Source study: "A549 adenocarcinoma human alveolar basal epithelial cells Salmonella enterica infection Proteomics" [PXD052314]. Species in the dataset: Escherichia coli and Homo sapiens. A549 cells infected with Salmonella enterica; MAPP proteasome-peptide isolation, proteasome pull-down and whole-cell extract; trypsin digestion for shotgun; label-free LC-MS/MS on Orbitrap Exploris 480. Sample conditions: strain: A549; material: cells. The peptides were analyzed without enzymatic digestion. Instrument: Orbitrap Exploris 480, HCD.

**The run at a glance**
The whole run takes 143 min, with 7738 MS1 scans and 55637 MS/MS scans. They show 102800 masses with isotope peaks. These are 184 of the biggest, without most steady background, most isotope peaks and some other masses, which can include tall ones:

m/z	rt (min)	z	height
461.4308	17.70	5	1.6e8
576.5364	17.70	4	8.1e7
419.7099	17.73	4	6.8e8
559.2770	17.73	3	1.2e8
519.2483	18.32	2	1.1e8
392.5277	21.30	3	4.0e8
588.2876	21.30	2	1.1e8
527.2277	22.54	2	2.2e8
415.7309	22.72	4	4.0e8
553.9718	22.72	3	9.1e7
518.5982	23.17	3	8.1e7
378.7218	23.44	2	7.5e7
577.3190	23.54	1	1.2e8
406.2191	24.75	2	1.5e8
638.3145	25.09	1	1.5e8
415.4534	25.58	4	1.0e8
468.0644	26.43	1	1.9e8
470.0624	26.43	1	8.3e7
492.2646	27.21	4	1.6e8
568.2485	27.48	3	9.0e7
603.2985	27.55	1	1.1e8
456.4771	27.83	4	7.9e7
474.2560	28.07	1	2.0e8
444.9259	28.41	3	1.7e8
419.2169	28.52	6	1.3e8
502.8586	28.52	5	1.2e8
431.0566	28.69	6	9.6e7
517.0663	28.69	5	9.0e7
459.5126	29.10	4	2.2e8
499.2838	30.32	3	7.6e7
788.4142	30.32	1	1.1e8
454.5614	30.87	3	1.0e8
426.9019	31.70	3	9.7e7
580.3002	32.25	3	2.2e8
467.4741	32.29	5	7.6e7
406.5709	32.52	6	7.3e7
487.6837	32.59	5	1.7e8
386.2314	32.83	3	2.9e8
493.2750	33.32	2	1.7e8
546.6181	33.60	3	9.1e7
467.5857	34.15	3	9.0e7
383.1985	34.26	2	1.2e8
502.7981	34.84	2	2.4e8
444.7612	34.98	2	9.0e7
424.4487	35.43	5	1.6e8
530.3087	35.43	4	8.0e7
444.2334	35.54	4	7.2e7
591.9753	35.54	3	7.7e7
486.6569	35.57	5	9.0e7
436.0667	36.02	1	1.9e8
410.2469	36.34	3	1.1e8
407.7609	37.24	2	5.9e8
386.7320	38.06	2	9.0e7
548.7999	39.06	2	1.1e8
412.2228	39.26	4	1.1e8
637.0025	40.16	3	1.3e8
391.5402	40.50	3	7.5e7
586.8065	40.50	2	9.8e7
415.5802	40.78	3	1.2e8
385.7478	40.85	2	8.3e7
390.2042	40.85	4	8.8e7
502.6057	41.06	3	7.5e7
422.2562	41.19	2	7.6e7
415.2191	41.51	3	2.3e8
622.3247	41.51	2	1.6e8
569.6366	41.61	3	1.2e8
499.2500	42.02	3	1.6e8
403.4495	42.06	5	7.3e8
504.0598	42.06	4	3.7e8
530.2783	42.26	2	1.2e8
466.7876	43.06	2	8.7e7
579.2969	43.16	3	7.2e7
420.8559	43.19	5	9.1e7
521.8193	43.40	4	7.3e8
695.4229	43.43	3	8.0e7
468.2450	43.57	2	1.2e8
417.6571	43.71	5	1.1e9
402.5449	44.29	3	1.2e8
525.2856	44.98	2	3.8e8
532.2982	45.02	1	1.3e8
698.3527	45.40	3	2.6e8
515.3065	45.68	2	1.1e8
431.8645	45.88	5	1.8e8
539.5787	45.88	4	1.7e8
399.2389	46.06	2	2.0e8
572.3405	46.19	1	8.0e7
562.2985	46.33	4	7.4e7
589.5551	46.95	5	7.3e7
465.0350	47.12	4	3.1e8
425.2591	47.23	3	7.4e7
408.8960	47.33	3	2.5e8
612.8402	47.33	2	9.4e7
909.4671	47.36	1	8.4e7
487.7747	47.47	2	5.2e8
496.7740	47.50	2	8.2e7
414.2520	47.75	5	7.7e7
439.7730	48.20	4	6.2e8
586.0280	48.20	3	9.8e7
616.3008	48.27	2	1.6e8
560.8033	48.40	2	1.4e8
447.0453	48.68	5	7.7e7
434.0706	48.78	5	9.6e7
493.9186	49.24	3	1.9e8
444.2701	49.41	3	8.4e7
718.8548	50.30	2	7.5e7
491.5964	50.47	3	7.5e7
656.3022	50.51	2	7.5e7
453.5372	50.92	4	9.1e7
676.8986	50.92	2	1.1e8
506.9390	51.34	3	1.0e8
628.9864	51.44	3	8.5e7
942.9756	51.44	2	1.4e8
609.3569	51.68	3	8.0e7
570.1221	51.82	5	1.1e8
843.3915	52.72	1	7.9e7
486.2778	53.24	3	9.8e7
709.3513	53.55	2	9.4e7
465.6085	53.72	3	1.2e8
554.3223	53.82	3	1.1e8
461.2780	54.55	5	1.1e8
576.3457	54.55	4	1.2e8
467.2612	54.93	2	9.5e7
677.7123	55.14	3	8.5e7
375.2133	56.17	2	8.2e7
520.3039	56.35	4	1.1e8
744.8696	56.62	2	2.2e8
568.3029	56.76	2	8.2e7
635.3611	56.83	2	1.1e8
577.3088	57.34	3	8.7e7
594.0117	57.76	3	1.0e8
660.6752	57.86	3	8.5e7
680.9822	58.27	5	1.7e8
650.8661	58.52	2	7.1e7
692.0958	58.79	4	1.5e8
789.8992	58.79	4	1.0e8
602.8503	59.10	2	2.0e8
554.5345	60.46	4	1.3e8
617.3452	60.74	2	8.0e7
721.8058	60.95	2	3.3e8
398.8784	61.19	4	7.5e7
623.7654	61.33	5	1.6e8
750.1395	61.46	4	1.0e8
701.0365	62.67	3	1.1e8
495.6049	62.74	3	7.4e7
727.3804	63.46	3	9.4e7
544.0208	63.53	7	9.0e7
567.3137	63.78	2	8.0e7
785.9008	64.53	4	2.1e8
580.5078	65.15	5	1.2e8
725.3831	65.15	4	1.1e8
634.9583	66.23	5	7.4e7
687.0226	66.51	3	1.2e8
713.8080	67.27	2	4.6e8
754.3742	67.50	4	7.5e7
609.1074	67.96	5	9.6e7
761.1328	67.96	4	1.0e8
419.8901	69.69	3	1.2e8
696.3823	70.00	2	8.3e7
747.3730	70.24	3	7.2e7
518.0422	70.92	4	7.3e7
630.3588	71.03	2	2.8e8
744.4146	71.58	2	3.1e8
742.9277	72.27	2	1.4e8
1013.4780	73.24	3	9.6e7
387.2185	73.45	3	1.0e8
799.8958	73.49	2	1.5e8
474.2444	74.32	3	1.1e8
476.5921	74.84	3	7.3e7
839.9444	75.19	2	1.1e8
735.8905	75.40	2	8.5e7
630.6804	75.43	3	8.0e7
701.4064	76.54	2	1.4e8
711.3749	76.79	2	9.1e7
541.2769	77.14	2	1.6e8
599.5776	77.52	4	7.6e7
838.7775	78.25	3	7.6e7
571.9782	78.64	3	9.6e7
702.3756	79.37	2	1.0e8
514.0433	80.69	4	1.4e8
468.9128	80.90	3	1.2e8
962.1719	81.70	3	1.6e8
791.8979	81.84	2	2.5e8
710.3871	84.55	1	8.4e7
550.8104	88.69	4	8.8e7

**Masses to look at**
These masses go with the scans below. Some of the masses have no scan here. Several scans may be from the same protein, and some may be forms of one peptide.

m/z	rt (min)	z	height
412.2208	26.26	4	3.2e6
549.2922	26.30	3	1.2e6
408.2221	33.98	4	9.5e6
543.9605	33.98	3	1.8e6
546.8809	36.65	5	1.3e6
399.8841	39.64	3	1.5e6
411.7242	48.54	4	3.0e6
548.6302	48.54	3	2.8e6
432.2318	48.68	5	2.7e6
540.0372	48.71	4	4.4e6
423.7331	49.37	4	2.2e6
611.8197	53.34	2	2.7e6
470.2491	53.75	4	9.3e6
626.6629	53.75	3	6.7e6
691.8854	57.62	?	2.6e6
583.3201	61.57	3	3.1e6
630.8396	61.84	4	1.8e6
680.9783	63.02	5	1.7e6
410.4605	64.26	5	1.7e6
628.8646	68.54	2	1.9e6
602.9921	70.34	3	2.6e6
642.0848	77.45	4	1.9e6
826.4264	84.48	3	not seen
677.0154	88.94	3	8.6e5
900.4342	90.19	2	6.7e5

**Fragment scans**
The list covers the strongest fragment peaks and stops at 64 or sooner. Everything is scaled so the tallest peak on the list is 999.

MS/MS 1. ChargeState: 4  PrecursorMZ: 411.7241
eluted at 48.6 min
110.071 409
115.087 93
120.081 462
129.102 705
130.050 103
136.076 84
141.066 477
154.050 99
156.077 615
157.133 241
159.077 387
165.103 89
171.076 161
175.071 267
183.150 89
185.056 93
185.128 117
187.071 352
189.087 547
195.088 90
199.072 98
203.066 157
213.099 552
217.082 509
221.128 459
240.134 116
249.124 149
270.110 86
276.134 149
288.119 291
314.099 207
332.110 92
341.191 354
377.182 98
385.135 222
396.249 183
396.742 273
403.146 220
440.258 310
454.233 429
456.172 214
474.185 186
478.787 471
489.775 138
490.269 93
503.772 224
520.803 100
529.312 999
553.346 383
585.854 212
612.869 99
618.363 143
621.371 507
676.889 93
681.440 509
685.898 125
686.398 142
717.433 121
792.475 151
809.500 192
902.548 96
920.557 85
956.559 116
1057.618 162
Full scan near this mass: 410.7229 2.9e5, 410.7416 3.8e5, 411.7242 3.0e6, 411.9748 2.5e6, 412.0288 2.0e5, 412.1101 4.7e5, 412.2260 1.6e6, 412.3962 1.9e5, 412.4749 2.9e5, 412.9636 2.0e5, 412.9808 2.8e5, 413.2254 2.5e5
Plausible peptides:
1. ADSEAITFQKLVKGH, 99%
Protein: Calpain-2 catalytic subunit (CAPN2, P17655)
Peak identities: 529.312: y9²⁺ | 156.077: y1 | 213.099: y2 | 189.087: internal SE-CO | 217.082: internal SE | 681.440: y6 | 621.371: y11²⁺ | 478.787: y8²⁺ | 120.081: imm F | 221.128: internal TF-CO | 110.071: imm H | 159.077: a2 | 553.346: y5 | 341.191: y3 | 187.071: b2 | 440.258: y4 | 288.119: internal SEA | 396.742: y7-NH3²⁺ | 175.071: internal DS-CO | 157.133: internal AI-CO | 385.135: b4-H2O | 403.146: b4 | 456.172: b5-H2O | 585.854: y10²⁺ | 314.099: internal DSE-H2O | 809.500: y7 | 474.185: b5 | 1057.618: y9 | 203.066: internal DS | 792.475: y7-NH3 | 249.124: internal TF | 276.134: internal FQ | 686.398: y12²⁺ 13C | 685.898: y12²⁺ | 185.128: internal AI | 520.803: y9-NH3²⁺ | 199.072: internal SE-H2O | 377.182: internal TFQ | 490.269: internal ITFQ | 185.056: internal DS-H2O | 676.889: y12-H2O²⁺ | 332.110: internal DSE | 195.088: y2-H2O | 270.110: internal SEA-H2O

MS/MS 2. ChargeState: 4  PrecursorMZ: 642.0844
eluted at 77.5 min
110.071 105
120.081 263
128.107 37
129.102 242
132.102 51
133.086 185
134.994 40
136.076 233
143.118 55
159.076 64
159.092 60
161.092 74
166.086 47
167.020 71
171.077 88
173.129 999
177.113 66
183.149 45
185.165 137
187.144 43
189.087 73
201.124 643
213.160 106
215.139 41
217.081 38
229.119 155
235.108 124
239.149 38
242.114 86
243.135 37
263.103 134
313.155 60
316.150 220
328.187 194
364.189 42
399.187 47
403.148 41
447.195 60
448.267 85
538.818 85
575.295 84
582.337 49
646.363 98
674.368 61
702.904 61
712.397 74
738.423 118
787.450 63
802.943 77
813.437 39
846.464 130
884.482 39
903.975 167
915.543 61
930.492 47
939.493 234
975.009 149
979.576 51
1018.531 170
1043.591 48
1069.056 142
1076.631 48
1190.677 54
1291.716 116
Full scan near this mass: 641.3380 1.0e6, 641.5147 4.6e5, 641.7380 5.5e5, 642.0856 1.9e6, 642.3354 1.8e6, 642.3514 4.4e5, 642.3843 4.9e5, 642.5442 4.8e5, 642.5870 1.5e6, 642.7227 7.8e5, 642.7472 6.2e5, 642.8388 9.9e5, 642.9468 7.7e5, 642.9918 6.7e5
Plausible peptides:
1. SIDITSAADSEAITFQKLVKGHAY, 99%
Protein: Calpain-2 catalytic subunit (CAPN2, P17655)
Peak identities: 173.129: a2 | 201.124: b2 | 120.081: imm F | 939.493: y17²⁺ | 136.076: imm Y | 316.150: b3 | 1018.531: y19²⁺ | 903.975: y16²⁺ | 229.119: internal ID | 975.009: y18²⁺ | 1069.056: y20²⁺ | 185.165: internal LV-CO | 846.464: y15²⁺ | 235.108: y2-H2O | 738.423: y13²⁺ | 1291.716: y11 | 213.160: internal LV | 110.071: imm H | 646.363: y11²⁺ | 171.077: internal TS-H2O | 575.295: y5 | 802.943: y14²⁺ | 161.092: internal TS-CO | 189.087: internal TS | 159.076: internal SA | 787.450: y7 | 674.368: y6 | 915.543: y8 | 702.904: y12²⁺ | 447.195: y4 | 1190.677: y10 | 1043.591: y9 | 930.492: y17-H2O²⁺ | 187.144: internal IT-CO | 403.148: internal ADSE | 215.139: internal IT | 217.081: internal SE

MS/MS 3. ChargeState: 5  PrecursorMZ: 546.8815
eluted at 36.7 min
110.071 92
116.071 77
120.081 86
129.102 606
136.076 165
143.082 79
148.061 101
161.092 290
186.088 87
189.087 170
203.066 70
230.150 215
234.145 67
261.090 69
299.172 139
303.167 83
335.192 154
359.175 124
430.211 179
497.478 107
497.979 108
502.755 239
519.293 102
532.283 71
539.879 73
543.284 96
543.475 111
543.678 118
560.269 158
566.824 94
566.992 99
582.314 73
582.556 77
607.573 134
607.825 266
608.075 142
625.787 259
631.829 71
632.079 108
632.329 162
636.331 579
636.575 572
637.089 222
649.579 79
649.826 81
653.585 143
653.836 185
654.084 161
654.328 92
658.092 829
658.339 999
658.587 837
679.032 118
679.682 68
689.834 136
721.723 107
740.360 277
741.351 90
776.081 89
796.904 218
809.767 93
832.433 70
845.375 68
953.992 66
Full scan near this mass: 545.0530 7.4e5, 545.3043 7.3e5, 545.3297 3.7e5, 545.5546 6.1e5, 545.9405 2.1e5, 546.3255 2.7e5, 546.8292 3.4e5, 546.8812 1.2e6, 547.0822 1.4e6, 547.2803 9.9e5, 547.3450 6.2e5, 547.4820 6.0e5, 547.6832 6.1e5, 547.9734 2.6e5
Plausible peptides:
1. TSDTYKKWKLTKMDGNWRRGSTA, 99%
Protein: Calpain-2 catalytic subunit (CAPN2, P17655)
Peak identities: 636.331: y16³⁺ | 161.092: a2 | 740.360: y13²⁺ | 625.787: y11²⁺ | 502.755: y9²⁺ | 796.904: y14²⁺ | 189.087: b2 | 136.076: imm Y | 560.269: y10²⁺ | 689.834: y12²⁺ | 543.678: prec-NH3⁵⁺ 13C | 679.032: y17³⁺ | 543.475: prec-NH3⁵⁺ | 721.723: y18³⁺ | 543.284: prec-H2O⁵⁺ | 809.767: y20³⁺ | 776.081: y19³⁺ | 953.992: y16²⁺

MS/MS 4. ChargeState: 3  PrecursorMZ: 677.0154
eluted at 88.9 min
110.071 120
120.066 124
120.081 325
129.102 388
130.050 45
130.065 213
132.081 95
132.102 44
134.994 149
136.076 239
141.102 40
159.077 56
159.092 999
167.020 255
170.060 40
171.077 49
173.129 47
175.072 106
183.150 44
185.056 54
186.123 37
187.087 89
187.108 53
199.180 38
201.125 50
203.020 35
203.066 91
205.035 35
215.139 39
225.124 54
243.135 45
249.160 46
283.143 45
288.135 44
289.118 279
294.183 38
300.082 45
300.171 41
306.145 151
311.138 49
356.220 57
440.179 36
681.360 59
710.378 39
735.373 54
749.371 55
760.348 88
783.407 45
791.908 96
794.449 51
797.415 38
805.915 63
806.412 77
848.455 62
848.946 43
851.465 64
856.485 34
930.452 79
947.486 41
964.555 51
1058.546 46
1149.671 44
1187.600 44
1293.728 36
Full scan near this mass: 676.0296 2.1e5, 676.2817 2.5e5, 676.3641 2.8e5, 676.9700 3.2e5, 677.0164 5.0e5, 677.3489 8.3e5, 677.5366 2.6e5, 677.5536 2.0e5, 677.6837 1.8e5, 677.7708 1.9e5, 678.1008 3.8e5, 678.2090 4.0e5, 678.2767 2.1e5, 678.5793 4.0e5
Plausible peptides:
1. DSDGSGKLGLKEFYILWT, 99%
Protein: Calpain-2 catalytic subunit (CAPN2, P17655)
Peak identities: 159.092: imm W | 120.081: imm F | 136.076: imm Y | 306.145: y2 | 120.066: y1 | 175.072: a2 | 203.066: b2 | 760.348: b8 | 930.452: b10 | 806.412: b15²⁺ 13C | 805.915: b15²⁺ | 749.371: b14²⁺ | 185.056: b2-H2O | 311.138: internal FY | 1058.546: b11 | 283.143: internal FY-CO | 300.082: b3-H2O | 288.135: y2-H2O | 1187.600: b12 | 300.171: internal LW | 186.123: internal GK | 440.179: internal EFY | 856.485: y15²⁺

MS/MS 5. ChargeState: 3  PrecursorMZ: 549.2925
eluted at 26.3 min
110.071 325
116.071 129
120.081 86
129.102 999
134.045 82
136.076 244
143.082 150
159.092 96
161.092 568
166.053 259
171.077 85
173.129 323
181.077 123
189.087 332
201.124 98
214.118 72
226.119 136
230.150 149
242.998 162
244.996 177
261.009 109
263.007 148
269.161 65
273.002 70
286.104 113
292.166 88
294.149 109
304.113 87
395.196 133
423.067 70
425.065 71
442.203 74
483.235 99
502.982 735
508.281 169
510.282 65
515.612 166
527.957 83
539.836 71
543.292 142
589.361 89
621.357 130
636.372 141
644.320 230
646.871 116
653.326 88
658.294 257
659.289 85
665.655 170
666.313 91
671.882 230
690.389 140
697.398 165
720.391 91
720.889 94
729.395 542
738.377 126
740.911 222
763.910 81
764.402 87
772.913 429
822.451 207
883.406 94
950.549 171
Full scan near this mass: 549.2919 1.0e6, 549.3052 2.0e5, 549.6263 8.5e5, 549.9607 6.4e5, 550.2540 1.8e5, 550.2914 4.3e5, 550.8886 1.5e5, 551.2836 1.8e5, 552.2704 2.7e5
Plausible peptides:
1. TSDTYKKWKLTKM[Oxidation], 99%
Protein: Calpain-2 catalytic subunit (CAPN2, P17655)
Peak identities: 161.092: a2 | 729.395: y11²⁺ | 772.913: y12²⁺ | 189.087: b2 | 166.053: y1 | 136.076: imm Y | 671.882: y10²⁺ | 740.911: b12²⁺ | 822.451: y6 | 950.549: y7 | 508.281: y4 | 515.612: y12³⁺ | 697.398: y11-CH4SO²⁺ | 230.150: y2-CH4SO | 543.292: prec-H2O³⁺ | 636.372: y5 | 395.196: y3 | 621.357: y9²⁺ | 286.104: b3-H2O | 294.149: y2 | 159.092: imm W | 720.889: y11-H2O²⁺ 13C | 720.391: y11-H2O²⁺ | 589.361: y9-CH4SO²⁺ | 292.166: internal YK | 764.402: y12-NH3²⁺ | 304.113: b3 | 171.077: b2-H2O | 527.957: prec-CH4SO³⁺ | 763.910: y12-H2O²⁺

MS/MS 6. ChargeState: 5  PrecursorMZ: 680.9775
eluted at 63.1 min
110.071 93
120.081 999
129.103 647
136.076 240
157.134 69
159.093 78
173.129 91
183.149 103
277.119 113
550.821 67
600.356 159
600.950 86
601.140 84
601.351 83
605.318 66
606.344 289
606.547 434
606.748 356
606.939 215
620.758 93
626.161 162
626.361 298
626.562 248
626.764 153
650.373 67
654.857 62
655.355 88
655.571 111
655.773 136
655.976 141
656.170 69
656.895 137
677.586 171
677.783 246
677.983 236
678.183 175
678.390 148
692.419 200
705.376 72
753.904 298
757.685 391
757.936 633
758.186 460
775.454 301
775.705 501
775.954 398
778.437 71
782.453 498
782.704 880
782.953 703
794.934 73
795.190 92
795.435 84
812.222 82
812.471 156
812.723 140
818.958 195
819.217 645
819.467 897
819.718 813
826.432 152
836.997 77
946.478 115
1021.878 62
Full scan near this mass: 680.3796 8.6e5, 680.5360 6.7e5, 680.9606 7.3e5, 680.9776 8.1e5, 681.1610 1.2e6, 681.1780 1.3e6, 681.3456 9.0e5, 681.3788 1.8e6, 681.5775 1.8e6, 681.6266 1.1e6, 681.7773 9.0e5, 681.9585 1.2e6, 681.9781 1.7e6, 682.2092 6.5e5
Plausible peptides: none found

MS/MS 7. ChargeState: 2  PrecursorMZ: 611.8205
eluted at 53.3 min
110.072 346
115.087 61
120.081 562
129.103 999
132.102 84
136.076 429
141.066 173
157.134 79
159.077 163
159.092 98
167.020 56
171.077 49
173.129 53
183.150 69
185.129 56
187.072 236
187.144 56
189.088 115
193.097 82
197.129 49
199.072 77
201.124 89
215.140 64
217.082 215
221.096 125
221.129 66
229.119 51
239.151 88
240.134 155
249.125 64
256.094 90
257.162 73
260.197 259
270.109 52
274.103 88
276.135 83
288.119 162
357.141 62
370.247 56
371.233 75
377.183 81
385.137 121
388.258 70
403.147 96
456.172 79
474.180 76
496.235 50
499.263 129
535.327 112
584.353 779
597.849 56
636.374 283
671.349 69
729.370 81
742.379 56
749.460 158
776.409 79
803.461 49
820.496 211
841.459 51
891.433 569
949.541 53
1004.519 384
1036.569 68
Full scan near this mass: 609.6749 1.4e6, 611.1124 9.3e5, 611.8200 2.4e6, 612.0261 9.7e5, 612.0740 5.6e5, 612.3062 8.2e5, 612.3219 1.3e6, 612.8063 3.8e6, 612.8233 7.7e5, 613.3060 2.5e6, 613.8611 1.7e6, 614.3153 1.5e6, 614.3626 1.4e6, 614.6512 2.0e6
Relative to scan 1, this peptide measures about 421.24 Da lighter. Recurring here: scan 1's b2, b4 and b5. Shifted by that mass: that scan's y5 to 132.102 (y1 here), y6 to 260.197 (y2 here), y7 to 388.258 (y3 here), y9 to 636.374 (y5 here).
Plausible peptides:
1. ADSEAITFQKL, 99%
Protein: Calpain-2 catalytic subunit (CAPN2, P17655)
Peak identities: 120.081: imm F | 636.374: y5 | 260.197: y2 | 187.072: b2 | 820.496: y7 | 159.077: a2 | 288.119: internal SEA | 749.460: y6 | 385.137: b4-H2O | 535.327: y4 | 403.147: b4 | 256.094: b3-H2O | 274.103: b3 | 132.102: y1 | 377.183: internal TFQ | 456.172: b5-H2O | 474.180: b5 | 371.233: y3-NH3 | 388.258: y3 | 1036.569: y9 | 370.247: y3-H2O | 949.541: y8 | 270.109: internal SEA-H2O | 803.461: y7-NH3

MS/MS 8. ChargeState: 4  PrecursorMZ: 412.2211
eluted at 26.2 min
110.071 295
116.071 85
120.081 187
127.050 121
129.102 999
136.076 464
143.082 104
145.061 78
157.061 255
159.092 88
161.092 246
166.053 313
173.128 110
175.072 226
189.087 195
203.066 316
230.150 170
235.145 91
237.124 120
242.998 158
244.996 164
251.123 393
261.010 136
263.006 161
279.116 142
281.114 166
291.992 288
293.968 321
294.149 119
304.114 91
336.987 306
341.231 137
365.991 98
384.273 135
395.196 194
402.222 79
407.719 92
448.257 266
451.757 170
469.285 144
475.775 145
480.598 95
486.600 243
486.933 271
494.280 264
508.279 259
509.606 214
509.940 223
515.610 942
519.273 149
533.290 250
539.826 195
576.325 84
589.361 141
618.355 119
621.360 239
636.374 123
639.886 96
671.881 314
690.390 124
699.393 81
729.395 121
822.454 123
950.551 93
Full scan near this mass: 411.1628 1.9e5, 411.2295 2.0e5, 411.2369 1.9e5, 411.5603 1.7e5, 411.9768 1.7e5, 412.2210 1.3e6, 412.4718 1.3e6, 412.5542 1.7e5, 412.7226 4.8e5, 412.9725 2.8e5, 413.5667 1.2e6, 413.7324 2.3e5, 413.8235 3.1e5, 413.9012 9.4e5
The same neutral mass as scan 5, at another charge and at about the same time. Recurring here: scan 5's y4, y5, y6, y7, y9²⁺, y10²⁺, y11²⁺ and y12³⁺.
Plausible peptides:
1. TSDTYKKWKLTKM[Oxidation], 99%
Protein: Calpain-2 catalytic subunit (CAPN2, P17655)
Peak identities: 515.610: y12³⁺ | 136.076: imm Y | 671.881: y10²⁺ | 166.053: y1 | 486.933: y11³⁺ 13C | 448.257: y10³⁺ | 494.280: b12³⁺ | 508.279: y4 | 161.092: a2 | 486.600: y11³⁺ | 621.360: y9²⁺ | 189.087: b2 | 539.826: y8²⁺ | 395.196: y3 | 230.150: y2-CH4SO | 475.775: y7²⁺ | 589.361: y9-CH4SO²⁺ | 822.454: y6 | 636.374: y5 | 729.395: y11²⁺ | 294.149: y2 | 639.886: y10-CH4SO²⁺ | 950.551: y7 | 407.719: prec-H2O⁴⁺ | 304.114: b3 | 159.092: imm W

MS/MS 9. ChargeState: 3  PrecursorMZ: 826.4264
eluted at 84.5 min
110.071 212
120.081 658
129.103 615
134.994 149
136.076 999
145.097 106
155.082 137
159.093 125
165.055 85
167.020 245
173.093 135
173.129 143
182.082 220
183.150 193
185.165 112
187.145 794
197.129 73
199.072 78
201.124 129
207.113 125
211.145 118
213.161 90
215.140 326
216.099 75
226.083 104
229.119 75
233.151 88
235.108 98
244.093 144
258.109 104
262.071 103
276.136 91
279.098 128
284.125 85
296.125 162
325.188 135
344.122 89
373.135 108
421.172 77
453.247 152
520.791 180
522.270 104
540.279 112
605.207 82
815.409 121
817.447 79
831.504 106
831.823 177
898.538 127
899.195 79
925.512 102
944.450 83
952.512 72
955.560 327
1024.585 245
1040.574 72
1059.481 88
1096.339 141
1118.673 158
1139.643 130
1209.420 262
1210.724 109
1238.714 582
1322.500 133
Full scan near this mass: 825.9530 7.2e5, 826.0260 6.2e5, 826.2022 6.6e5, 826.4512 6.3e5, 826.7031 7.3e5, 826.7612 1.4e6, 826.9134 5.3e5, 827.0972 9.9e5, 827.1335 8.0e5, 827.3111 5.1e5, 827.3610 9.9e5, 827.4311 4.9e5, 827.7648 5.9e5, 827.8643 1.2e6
Plausible peptides:
1. TLNEEILARVVPLNQSFQENY, 90%
Protein: Calpain-2 catalytic subunit (CAPN2, P17655)
Peak identities: 136.076: imm Y | 187.145: a2 | 120.081: imm F | 1238.714: b11 | 215.140: b2 | 182.082: y1 | 520.791: b9²⁺ | 296.125: y2 | 453.247: internal PLNQ | 325.188: internal PLN | 1139.643: b10 | 279.098: y2-NH3 | 540.279: internal PLNQS | 1210.724: a11 | 373.135: internal NEE | 197.129: b2-H2O | 1040.574: b9

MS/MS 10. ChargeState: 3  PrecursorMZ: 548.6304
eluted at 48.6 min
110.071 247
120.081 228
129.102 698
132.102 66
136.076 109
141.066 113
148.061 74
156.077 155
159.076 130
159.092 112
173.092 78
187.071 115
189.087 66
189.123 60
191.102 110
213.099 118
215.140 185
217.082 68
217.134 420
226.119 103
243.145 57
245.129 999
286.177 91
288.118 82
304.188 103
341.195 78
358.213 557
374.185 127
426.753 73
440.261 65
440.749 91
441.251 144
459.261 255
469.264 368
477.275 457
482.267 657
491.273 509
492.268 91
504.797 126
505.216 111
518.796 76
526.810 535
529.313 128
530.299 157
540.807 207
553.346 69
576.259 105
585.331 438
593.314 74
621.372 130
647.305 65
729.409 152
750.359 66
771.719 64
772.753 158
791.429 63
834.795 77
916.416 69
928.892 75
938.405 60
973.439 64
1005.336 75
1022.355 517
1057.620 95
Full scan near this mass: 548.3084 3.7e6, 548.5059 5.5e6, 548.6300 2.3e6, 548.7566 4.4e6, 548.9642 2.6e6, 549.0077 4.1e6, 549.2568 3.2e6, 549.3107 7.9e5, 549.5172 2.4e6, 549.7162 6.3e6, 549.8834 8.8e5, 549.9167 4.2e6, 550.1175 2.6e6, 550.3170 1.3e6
The same neutral mass as scan 1, in a different charge state and at about the same time. Shared peaks include that scan's y1, y2, y3, y4, y5, y9, y9²⁺ and y11²⁺.
Plausible peptides:
1. ADSEAITFQKLVKGH, 90%
Protein: Calpain-2 catalytic subunit (CAPN2, P17655)
Peak identities: 110.071: imm H | 120.081: imm F | 156.077: y1 | 729.409: y13²⁺ | 159.076: a2 | 621.372: y11²⁺ | 529.313: y9²⁺ | 213.099: y2 | 187.071: b2 | 1057.620: y9 | 341.195: y3 | 553.346: y5 | 440.261: y4

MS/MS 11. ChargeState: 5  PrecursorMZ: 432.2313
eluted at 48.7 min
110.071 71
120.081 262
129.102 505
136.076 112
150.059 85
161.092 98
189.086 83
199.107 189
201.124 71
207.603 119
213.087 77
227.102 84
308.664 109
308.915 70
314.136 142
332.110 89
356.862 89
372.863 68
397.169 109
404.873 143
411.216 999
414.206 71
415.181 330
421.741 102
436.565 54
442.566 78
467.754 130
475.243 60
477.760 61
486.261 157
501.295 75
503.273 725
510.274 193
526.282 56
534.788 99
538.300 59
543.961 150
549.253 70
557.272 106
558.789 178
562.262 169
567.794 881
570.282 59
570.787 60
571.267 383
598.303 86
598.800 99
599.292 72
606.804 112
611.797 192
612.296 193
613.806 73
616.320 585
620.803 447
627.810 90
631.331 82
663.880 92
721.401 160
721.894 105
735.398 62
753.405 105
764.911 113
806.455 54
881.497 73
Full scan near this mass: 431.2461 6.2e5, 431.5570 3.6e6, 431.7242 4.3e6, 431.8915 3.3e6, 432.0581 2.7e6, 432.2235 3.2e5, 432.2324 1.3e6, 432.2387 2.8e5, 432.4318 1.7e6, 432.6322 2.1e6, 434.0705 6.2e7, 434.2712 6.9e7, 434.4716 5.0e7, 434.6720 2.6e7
Plausible peptides:
1. TPDTLTSDTYKKWKLTKM, 99%
Protein: Calpain-2 catalytic subunit (CAPN2, P17655)
Peak identities: 415.181: b4 | 510.274: y12³⁺ | 612.296: b11²⁺ | 199.107: b2 | 721.401: y11²⁺ | 543.961: y13³⁺ | 314.136: b3 | 764.911: y12²⁺ | 136.076: imm Y | 397.169: b4-H2O | 663.880: y10²⁺ | 150.059: y1 | 806.455: y6

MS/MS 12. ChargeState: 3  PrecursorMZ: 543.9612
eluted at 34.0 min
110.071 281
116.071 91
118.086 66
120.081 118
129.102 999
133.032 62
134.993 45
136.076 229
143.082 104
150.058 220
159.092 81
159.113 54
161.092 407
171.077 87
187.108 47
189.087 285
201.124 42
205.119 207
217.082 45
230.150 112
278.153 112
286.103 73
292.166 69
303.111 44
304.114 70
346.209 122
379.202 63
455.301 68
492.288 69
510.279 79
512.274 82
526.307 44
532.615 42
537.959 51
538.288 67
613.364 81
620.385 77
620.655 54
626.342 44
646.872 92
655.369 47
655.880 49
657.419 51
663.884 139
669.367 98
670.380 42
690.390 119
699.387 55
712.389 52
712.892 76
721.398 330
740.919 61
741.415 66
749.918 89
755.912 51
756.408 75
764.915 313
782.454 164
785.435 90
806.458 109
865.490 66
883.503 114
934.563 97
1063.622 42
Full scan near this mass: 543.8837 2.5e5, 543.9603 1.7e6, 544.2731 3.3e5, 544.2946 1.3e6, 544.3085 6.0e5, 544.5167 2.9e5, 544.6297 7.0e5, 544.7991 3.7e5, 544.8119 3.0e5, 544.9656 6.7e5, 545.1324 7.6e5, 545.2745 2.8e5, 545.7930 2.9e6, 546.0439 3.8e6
Relative to scan 8, this peptide measures about 15.99 Da lighter. Shared peaks include that scan's b2 and b3. Shifted by that mass: that scan's y1 to 150.058, y2 to 278.153, y3 to 379.202, y4 to 492.288, y5 to 620.385.
Plausible peptides:
1. TSDTYKKWKLTKM, 99%
Protein: Calpain-2 catalytic subunit (CAPN2, P17655)
Peak identities: 161.092: a2 | 721.398: y11²⁺ | 764.915: y12²⁺ | 189.087: b2 | 136.076: imm Y | 150.058: y1 | 663.884: y10²⁺ | 230.150: internal TK | 278.153: y2 | 806.458: y6 | 934.563: y7 | 171.077: b2-H2O | 613.364: y9²⁺ | 159.092: imm W | 510.279: y12³⁺ | 620.385: y5 | 712.892: y11-NH3²⁺ | 756.408: y12-NH3²⁺ | 286.103: b3-H2O | 304.114: b3 | 492.288: y4 | 292.166: internal YK | 538.288: prec-NH3³⁺ | 741.415: b12²⁺ 13C | 379.202: y3 | 740.919: b12²⁺ | 712.389: y11-H2O²⁺ | 755.912: y12-H2O²⁺ | 537.959: prec-H2O³⁺ | 655.369: y10-NH3²⁺ | 217.082: internal DT | 626.342: b10²⁺

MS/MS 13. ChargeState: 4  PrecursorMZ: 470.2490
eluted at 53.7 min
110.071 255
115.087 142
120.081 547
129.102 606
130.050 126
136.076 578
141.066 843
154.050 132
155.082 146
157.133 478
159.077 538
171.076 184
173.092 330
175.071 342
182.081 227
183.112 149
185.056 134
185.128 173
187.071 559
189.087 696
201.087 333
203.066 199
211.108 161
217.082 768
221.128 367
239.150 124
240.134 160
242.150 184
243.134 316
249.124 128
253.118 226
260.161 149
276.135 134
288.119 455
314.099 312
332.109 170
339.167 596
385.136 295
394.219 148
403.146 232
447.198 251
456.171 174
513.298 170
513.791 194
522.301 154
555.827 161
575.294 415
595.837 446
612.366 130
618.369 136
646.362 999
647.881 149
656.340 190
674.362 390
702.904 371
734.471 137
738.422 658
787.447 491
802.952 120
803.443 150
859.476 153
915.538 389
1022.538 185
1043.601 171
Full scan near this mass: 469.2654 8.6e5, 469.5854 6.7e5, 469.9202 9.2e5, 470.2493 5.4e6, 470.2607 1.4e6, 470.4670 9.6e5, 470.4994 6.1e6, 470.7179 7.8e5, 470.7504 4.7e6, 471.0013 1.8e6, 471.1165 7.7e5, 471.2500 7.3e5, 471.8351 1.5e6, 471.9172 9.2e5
Relative to scan 10, this peptide measures about 234.10 Da heavier. Recurring here: that scan's b2. Moved by the same mass, divided by the ion's charge: that scan's y2 to 447.198 (y4 here), y3 to 575.294 (y5 here), y4 to 674.362 (y6 here), y5 to 787.447 (y7 here), y9²⁺ to 646.362 (y11²⁺ here).
Plausible peptides:
1. ADSEAITFQKLVKGHAY, 99%
Protein: Calpain-2 catalytic subunit (CAPN2, P17655)
Peak identities: 646.362: y11²⁺ | 217.082: internal SE | 189.087: internal SE-CO | 738.422: y13²⁺ | 136.076: imm Y | 187.071: b2 | 120.081: imm F | 159.077: a2 | 787.447: y7 | 157.133: internal AI-CO | 288.119: internal SEA | 595.837: y10²⁺ | 575.294: y5 | 674.362: y6 | 915.538: y8 | 702.904: y12²⁺ | 221.128: internal TF-CO | 175.071: internal DS-CO | 201.087: internal EA | 173.092: internal EA-CO | 314.099: internal DSE-H2O | 385.136: b4-H2O | 110.071: imm H | 447.198: y4 | 403.146: b4 | 182.081: y1 | 253.118: y2 | 203.066: internal DS | 513.791: y9-NH3²⁺ | 456.171: b5-H2O | 185.128: internal AI | 1043.601: y9 | 332.109: internal DSE | 522.301: y9²⁺ | 394.219: internal KGHA | 185.056: internal DS-H2O | 276.135: internal FQ | 249.124: internal TF

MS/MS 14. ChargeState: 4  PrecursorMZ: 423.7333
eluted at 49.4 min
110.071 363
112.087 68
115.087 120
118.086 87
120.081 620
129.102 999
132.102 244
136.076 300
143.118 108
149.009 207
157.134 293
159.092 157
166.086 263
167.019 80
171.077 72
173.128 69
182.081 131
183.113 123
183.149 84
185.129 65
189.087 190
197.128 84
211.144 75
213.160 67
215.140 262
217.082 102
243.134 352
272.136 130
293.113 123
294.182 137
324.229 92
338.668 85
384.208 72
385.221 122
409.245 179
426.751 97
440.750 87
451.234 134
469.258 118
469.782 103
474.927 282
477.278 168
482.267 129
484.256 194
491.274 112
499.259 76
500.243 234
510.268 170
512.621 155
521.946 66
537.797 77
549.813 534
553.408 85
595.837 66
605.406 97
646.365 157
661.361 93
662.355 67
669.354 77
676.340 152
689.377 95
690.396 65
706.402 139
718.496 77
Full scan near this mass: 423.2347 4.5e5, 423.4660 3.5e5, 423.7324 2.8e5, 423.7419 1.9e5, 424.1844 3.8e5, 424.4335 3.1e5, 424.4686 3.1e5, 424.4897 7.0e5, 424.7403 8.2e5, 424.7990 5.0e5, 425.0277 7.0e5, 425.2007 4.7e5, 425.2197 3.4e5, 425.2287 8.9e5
Against scan 13, the neutral mass is about 186.06 Da lighter. The peaks in common include that scan's y1, y10²⁺ and y11²⁺. Shifted by that mass: scan 13's b4 to 217.082 (b2 here).
Plausible peptides:
1. SEAITFQKLVKGHAY, 90%
Protein: Calpain-2 catalytic subunit (CAPN2, P17655)
Peak identities: 120.081: imm F | 110.071: imm H | 136.076: imm Y | 189.087: a2 | 646.365: y11²⁺ | 182.081: y1 | 217.082: b2 | 595.837: y10²⁺

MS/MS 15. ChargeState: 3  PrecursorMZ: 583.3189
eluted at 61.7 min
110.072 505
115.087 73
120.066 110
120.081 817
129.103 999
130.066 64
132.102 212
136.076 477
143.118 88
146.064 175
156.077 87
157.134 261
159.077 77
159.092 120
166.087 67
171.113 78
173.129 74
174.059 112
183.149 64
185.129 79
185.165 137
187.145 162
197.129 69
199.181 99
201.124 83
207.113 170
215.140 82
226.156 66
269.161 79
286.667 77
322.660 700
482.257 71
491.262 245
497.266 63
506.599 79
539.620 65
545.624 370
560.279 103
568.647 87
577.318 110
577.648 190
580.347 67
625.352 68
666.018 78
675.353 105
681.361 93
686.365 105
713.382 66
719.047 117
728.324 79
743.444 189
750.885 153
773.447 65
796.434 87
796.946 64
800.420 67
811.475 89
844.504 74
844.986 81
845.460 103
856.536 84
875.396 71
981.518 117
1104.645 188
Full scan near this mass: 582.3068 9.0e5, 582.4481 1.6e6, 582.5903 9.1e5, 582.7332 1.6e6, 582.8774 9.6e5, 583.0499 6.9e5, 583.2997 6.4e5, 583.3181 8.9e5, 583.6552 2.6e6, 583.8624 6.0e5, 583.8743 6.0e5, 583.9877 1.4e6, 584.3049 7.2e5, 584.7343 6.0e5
Plausible peptides:
1. RERSDTFINLREVL, 90%
Protein: Calpain-2 catalytic subunit (CAPN2, P17655)
Peak identities: 120.081: imm F | 322.660: b5²⁺ | 132.102: y1 | 577.648: prec-NH3³⁺ | 743.444: y6 | 1104.645: y9 | 750.885: b12-NH3²⁺ | 577.318: prec-H2O³⁺ | 686.365: b11-NH3²⁺ | 560.279: b9²⁺ | 796.434: y13²⁺ | 856.536: y7 | 875.396: b7-NH3 | 800.420: b13-NH3²⁺

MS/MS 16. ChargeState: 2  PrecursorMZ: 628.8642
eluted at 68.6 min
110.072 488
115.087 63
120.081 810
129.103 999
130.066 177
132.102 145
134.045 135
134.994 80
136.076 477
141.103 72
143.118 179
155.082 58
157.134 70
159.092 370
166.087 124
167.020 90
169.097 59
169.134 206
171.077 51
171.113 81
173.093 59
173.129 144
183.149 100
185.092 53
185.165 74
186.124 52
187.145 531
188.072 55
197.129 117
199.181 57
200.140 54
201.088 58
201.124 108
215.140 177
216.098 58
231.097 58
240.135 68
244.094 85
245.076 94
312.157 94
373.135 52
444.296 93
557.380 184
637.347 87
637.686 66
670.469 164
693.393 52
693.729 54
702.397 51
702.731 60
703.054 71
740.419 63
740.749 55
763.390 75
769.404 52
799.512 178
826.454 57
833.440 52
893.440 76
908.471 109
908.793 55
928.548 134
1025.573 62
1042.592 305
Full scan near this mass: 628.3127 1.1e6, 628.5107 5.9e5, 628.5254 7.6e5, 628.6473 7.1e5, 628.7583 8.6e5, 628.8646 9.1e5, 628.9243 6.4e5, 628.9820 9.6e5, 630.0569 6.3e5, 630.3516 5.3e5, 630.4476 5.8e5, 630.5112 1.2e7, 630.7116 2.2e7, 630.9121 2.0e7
Plausible peptides:
1. TLNEEILARVV, 99%
Protein: Calpain-2 catalytic subunit (CAPN2, P17655)
Peak identities: 187.145: a2 | 1042.592: y9 | 557.380: y5 | 799.512: y7 | 215.140: b2 | 670.469: y6 | 928.548: y8 | 197.129: b2-H2O | 312.157: b3-NH3 | 444.296: y4 | 1025.573: y9-NH3 | 373.135: internal NEE

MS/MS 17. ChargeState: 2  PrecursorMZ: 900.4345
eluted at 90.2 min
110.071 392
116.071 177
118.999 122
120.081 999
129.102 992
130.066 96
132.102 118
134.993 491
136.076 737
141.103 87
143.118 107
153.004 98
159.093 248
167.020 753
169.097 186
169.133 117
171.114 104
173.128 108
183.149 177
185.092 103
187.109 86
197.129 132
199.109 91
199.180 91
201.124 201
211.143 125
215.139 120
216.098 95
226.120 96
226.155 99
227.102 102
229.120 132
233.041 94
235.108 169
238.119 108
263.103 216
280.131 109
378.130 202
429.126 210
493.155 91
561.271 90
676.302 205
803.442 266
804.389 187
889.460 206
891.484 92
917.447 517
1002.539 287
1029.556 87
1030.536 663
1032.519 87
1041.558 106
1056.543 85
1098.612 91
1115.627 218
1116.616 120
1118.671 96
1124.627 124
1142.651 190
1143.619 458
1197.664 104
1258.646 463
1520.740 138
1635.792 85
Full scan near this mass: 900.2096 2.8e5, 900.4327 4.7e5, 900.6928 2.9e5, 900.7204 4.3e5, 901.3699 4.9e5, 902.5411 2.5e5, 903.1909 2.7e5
Plausible peptides:
1. ARFADDQLIIDFDNF, 99%
Protein: Calpain-2 catalytic subunit (CAPN2, P17655)
Peak identities: 120.081: imm F | 1030.536: b9 | 917.447: b8 | 1258.646: b11 | 1143.619: b10 | 1002.539: a9 | 1115.627: a10 | 263.103: y2-NH3 | 889.460: a8 | 676.302: b6 | 378.130: y3-NH3 | 1520.740: b13 | 280.131: y2 | 561.271: b5

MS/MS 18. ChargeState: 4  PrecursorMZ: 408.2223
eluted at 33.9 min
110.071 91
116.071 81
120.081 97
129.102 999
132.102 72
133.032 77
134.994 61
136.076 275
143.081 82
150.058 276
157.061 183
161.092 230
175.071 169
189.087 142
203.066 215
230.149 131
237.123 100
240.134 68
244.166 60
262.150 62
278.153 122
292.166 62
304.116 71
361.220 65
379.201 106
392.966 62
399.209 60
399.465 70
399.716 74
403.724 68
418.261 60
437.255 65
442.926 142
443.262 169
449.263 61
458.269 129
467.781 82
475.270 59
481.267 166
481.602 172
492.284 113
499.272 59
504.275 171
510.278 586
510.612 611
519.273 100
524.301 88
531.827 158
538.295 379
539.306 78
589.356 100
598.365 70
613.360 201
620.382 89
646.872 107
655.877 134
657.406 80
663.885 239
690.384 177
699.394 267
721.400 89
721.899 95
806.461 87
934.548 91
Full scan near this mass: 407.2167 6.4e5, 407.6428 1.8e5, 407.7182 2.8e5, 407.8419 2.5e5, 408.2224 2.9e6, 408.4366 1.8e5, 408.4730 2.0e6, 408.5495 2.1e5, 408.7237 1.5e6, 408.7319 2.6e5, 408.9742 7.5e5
The same neutral mass as scan 12, at another charge and at about the same time. Recurring here: that scan's y4, y5, y6, y7, y9²⁺, y10²⁺, y11²⁺ and y12³⁺.
Plausible peptides:
1. TSDTYKKWKLTKM, 99%
Protein: Calpain-2 catalytic subunit (CAPN2, P17655)
Peak identities: 510.612: y12³⁺ 13C | 510.278: y12³⁺ | 150.058: y1 | 136.076: imm Y | 663.885: y10²⁺ | 161.092: a2 | 613.360: y9²⁺ | 481.602: y11³⁺ 13C | 443.262: y10³⁺ 13C | 481.267: y11³⁺ | 531.827: y8²⁺ | 442.926: y10³⁺ | 189.087: b2 | 278.153: y2 | 492.284: y4 | 379.201: y3 | 721.899: y11²⁺ 13C | 934.548: y7 | 620.382: y5 | 721.400: y11²⁺ | 806.461: y6 | 467.781: y7²⁺ | 304.116: b3 | 403.724: prec-H2O⁴⁺

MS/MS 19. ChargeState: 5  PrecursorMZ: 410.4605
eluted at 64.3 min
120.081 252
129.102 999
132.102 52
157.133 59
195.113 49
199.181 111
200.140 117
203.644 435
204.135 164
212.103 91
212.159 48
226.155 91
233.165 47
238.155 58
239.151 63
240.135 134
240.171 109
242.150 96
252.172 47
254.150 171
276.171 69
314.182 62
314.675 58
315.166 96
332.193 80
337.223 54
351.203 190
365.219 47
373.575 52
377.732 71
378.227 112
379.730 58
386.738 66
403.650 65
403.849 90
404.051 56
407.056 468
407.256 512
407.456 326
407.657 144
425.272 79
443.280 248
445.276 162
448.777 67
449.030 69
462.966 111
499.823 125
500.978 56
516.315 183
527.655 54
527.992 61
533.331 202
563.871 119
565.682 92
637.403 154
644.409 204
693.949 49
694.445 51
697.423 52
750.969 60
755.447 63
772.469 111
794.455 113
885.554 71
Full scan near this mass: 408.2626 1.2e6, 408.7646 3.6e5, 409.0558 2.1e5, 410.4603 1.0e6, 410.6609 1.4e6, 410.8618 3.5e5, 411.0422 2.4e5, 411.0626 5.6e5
Plausible peptides:
1. KKPPPNLFKIIQKALQKG, 99%
Protein: Calpain-2 catalytic subunit (CAPN2, P17655)
Peak identities: 129.102: b2²⁺ | 407.256: prec-NH3⁵⁺ 13C | 407.056: prec-NH3⁵⁺ | 407.456: prec-NH3⁵⁺ 13C2 | 120.081: imm F | 443.280: y8²⁺ | 644.409: y6 | 533.331: y14³⁺ | 516.315: y5 | 204.135: y2 | 445.276: y4 | 637.403: y11²⁺ | 407.657: prec-NH3⁵⁺ 13C3 | 499.823: y9²⁺ | 563.871: y10²⁺ | 200.140: internal KA | 378.227: y7-NH3²⁺ | 772.469: y7 | 462.966: y12³⁺ | 240.171: b2-NH3 | 242.150: internal IQ | 315.166: y3-NH3 | 565.682: y15³⁺ | 212.103: internal PN | 226.155: b4²⁺ | 332.193: y3 | 425.272: y11³⁺ | 885.554: y8 | 276.171: internal FK | 386.738: y7²⁺ | 755.447: y7-NH3 | 314.182: y3-H2O | 750.969: y13²⁺ | 379.730: b7-NH3²⁺ | 500.978: y13³⁺ | 337.223: b3-NH3 | 694.445: y12²⁺ 13C | 195.113: internal PP | 693.949: y12²⁺

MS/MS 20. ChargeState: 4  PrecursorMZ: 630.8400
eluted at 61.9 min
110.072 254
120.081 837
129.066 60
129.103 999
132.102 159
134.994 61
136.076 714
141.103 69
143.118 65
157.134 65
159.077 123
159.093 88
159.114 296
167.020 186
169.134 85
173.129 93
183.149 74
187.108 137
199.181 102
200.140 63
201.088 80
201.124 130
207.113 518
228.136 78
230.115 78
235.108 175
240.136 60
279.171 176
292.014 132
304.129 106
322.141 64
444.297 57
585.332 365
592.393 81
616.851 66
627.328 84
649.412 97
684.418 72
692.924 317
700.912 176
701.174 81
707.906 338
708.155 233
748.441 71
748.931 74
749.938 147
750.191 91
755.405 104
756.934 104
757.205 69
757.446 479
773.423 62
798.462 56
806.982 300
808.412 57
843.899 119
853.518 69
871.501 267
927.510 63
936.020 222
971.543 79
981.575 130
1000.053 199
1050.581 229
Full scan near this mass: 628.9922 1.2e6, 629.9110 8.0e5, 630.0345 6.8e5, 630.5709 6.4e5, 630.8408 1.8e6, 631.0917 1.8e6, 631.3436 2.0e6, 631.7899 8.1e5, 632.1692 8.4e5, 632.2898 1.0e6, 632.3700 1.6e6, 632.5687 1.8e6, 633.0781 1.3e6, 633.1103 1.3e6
Plausible peptides:
1. AYSVTGAEEVESNGSLQKLIRIR, 99%
Protein: Calpain-2 catalytic subunit (CAPN2, P17655)
Peak identities: 136.076: imm Y | 207.113: a2 | 757.446: y13²⁺ | 692.924: y12²⁺ | 806.982: y14²⁺ | 871.501: y15²⁺ | 1050.581: y19²⁺ | 936.020: y16²⁺ | 1000.053: y18²⁺ | 235.108: b2 | 304.129: b3-H2O | 649.412: y11²⁺ | 592.393: y10²⁺ | 971.543: y17²⁺ | 230.115: internal TGA | 748.931: y13-NH3²⁺ | 684.418: y12-NH3²⁺ | 748.441: y13-H2O²⁺ | 322.141: b3 | 927.510: y16-NH3²⁺ | 798.462: y14-NH3²⁺

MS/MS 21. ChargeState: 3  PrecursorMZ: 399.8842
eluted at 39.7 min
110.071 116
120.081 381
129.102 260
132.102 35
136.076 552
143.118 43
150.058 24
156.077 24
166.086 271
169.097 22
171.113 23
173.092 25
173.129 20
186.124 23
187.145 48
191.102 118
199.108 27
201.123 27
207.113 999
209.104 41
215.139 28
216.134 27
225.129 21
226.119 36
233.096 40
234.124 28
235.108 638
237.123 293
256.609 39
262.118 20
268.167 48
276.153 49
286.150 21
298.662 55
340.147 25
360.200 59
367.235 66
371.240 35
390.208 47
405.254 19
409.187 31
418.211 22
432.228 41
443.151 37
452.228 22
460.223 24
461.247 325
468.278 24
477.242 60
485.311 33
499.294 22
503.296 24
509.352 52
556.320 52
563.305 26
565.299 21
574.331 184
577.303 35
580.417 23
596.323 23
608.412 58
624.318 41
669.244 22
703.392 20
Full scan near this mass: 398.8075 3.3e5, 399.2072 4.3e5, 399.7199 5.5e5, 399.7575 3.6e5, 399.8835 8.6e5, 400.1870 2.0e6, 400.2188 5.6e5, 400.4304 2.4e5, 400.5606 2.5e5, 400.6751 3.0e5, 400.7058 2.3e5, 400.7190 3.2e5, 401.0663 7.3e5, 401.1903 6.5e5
Plausible peptides:
1. SKNFFLTNRA, 99%
Protein: Calpain-2 catalytic subunit (CAPN2, P17655)
Peak identities: 120.081: imm F | 461.247: y4 | 574.331: y5 | 477.242: b4 | 360.200: y3 | 556.320: y5-H2O | 624.318: b5 | 409.187: internal NFF | 216.134: b2 | 199.108: b2-NH3 | 460.223: b4-NH3 | 596.323: a5 | 703.392: y6-H2O

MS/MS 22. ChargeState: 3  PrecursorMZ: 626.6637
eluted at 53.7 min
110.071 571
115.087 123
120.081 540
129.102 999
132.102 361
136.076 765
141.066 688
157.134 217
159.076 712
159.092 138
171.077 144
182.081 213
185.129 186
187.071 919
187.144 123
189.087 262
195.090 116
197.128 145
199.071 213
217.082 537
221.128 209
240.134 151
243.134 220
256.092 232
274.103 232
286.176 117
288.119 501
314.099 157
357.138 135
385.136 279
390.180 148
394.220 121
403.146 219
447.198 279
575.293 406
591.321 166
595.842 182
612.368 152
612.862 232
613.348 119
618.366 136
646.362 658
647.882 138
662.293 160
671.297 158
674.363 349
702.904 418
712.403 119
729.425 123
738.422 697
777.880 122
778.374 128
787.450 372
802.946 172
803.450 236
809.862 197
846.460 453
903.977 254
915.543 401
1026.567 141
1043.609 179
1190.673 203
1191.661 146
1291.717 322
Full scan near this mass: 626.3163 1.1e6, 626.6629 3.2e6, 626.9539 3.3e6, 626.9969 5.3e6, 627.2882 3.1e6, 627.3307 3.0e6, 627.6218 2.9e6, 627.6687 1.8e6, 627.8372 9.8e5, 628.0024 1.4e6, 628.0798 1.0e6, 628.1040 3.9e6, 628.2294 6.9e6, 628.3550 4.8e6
Same neutral mass as scan 13, in a different charge state and at about the same time. Recurring here: scan 13's y6, y7, y8, y9, y10²⁺, y11²⁺, y12²⁺ and y13²⁺.
Plausible peptides:
1. ADSEAITFQKLVKGHAY, 99%
Protein: Calpain-2 catalytic subunit (CAPN2, P17655)
Peak identities: 187.071: b2 | 136.076: imm Y | 159.076: a2 | 738.422: y13²⁺ | 646.362: y11²⁺ | 110.071: imm H | 120.081: imm F | 217.082: internal SE | 288.119: internal SEA | 846.460: y15²⁺ | 702.904: y12²⁺ | 575.293: y5 | 915.543: y8 | 787.450: y7 | 674.363: y6 | 1291.717: y11 | 447.198: y4 | 385.136: b4-H2O | 189.087: internal SE-CO | 903.977: y16²⁺ | 803.450: y14²⁺ 13C | 256.092: b3-H2O | 274.103: b3 | 403.146: b4 | 157.134: internal AI-CO | 182.081: y1 | 199.071: internal SE-H2O | 1190.673: y10 | 185.129: internal AI | 595.842: y10²⁺ | 1043.609: y9 | 802.946: y14²⁺ | 390.180: y3 | 1026.567: y9-NH3 | 729.425: y13-H2O²⁺ | 394.220: internal KGHA | 286.176: internal AIT

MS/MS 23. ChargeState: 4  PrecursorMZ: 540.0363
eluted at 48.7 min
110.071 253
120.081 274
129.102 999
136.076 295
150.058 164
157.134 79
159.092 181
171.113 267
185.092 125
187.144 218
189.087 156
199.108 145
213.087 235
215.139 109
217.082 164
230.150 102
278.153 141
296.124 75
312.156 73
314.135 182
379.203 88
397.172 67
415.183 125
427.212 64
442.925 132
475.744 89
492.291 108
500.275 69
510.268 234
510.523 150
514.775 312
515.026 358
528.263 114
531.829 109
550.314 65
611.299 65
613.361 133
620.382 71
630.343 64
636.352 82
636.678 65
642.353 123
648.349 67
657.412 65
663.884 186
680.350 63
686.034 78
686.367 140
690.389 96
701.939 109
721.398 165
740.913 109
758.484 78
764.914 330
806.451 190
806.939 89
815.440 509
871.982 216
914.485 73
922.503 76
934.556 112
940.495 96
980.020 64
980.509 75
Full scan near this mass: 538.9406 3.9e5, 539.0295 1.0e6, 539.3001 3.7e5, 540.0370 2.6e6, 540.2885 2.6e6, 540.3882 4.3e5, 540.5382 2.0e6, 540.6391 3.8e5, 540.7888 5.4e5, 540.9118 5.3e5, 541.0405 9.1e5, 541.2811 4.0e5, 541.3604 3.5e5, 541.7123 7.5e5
The same neutral mass as scan 11, in a different charge state and at about the same time. The peaks in common include that scan's b2, b3, b4, y1, y10²⁺, y11²⁺ and y12²⁺.
Plausible peptides:
1. TPDTLTSDTYKKWKLTKM, 99%
Protein: Calpain-2 catalytic subunit (CAPN2, P17655)
Peak identities: 815.440: y13²⁺ | 515.026: y17⁴⁺ 13C | 764.914: y12²⁺ | 514.775: y17⁴⁺ | 136.076: imm Y | 171.113: a2 | 213.087: internal PD | 187.144: internal TL-CO | 871.982: y14²⁺ | 663.884: y10²⁺ | 314.135: b3 | 159.092: imm W | 721.398: y11²⁺ | 150.058: y1 | 217.082: internal DT | 189.087: internal TS | 199.108: b2 | 278.153: y2 | 686.367: y17³⁺ 13C | 613.361: y9²⁺ | 442.925: y10³⁺ | 415.183: b4 | 185.092: internal PD-CO | 528.263: b5 | 934.556: y7 | 215.139: internal TL | 531.829: y8²⁺ | 492.291: y4 | 230.150: internal TK | 940.495: b16²⁺ | 379.203: y3 | 686.034: y17³⁺ | 922.503: y15²⁺ | 296.124: b3-H2O | 620.382: y5 | 500.275: a5 | 397.172: b4-H2O | 611.299: b6-H2O | 980.020: y16²⁺

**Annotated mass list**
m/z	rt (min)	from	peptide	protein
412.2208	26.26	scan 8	TSDTYKKWKLTKM[Oxidation]	CAPN2
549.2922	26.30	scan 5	TSDTYKKWKLTKM[Oxidation]	CAPN2
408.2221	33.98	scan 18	TSDTYKKWKLTKM	CAPN2
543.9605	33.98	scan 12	TSDTYKKWKLTKM	CAPN2
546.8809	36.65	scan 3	TSDTYKKWKLTKMDGNWRRGSTA	CAPN2
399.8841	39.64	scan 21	SKNFFLTNRA	CAPN2
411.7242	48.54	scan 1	ADSEAITFQKLVKGH	CAPN2
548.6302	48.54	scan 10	ADSEAITFQKLVKGH	CAPN2
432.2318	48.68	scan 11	TPDTLTSDTYKKWKLTKM	CAPN2
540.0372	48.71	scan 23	TPDTLTSDTYKKWKLTKM	CAPN2
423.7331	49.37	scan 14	SEAITFQKLVKGHAY	CAPN2
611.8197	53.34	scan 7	ADSEAITFQKL	CAPN2
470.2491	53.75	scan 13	ADSEAITFQKLVKGHAY	CAPN2
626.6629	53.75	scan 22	ADSEAITFQKLVKGHAY	CAPN2
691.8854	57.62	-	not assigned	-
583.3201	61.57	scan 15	RERSDTFINLREVL	CAPN2
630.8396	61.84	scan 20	AYSVTGAEEVESNGSLQKLIRIR	CAPN2
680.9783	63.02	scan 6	not assigned	-
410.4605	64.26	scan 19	KKPPPNLFKIIQKALQKG	CAPN2
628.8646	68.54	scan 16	TLNEEILARVV	CAPN2
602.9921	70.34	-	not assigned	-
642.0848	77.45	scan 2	SIDITSAADSEAITFQKLVKGHAY	CAPN2
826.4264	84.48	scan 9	TLNEEILARVVPLNQSFQENY	CAPN2
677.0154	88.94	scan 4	DSDGSGKLGLKEFYILWT	CAPN2
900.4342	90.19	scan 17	ARFADDQLIIDFDNF	CAPN2

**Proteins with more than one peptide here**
- Scans 1, 2, 3, 4, 5, 7, 8, 9, 10, 11, 12, 13, 14, 15, 16, 17, 18, 19, 20, 21, 22 and 23: 16 peptides of Calpain-2 catalytic subunit (CAPN2, P17655). These scans cover residues 115-135, 218-235, 241-285, 344-371, 449-472, 585-602 and 648-662 of its 700 residues.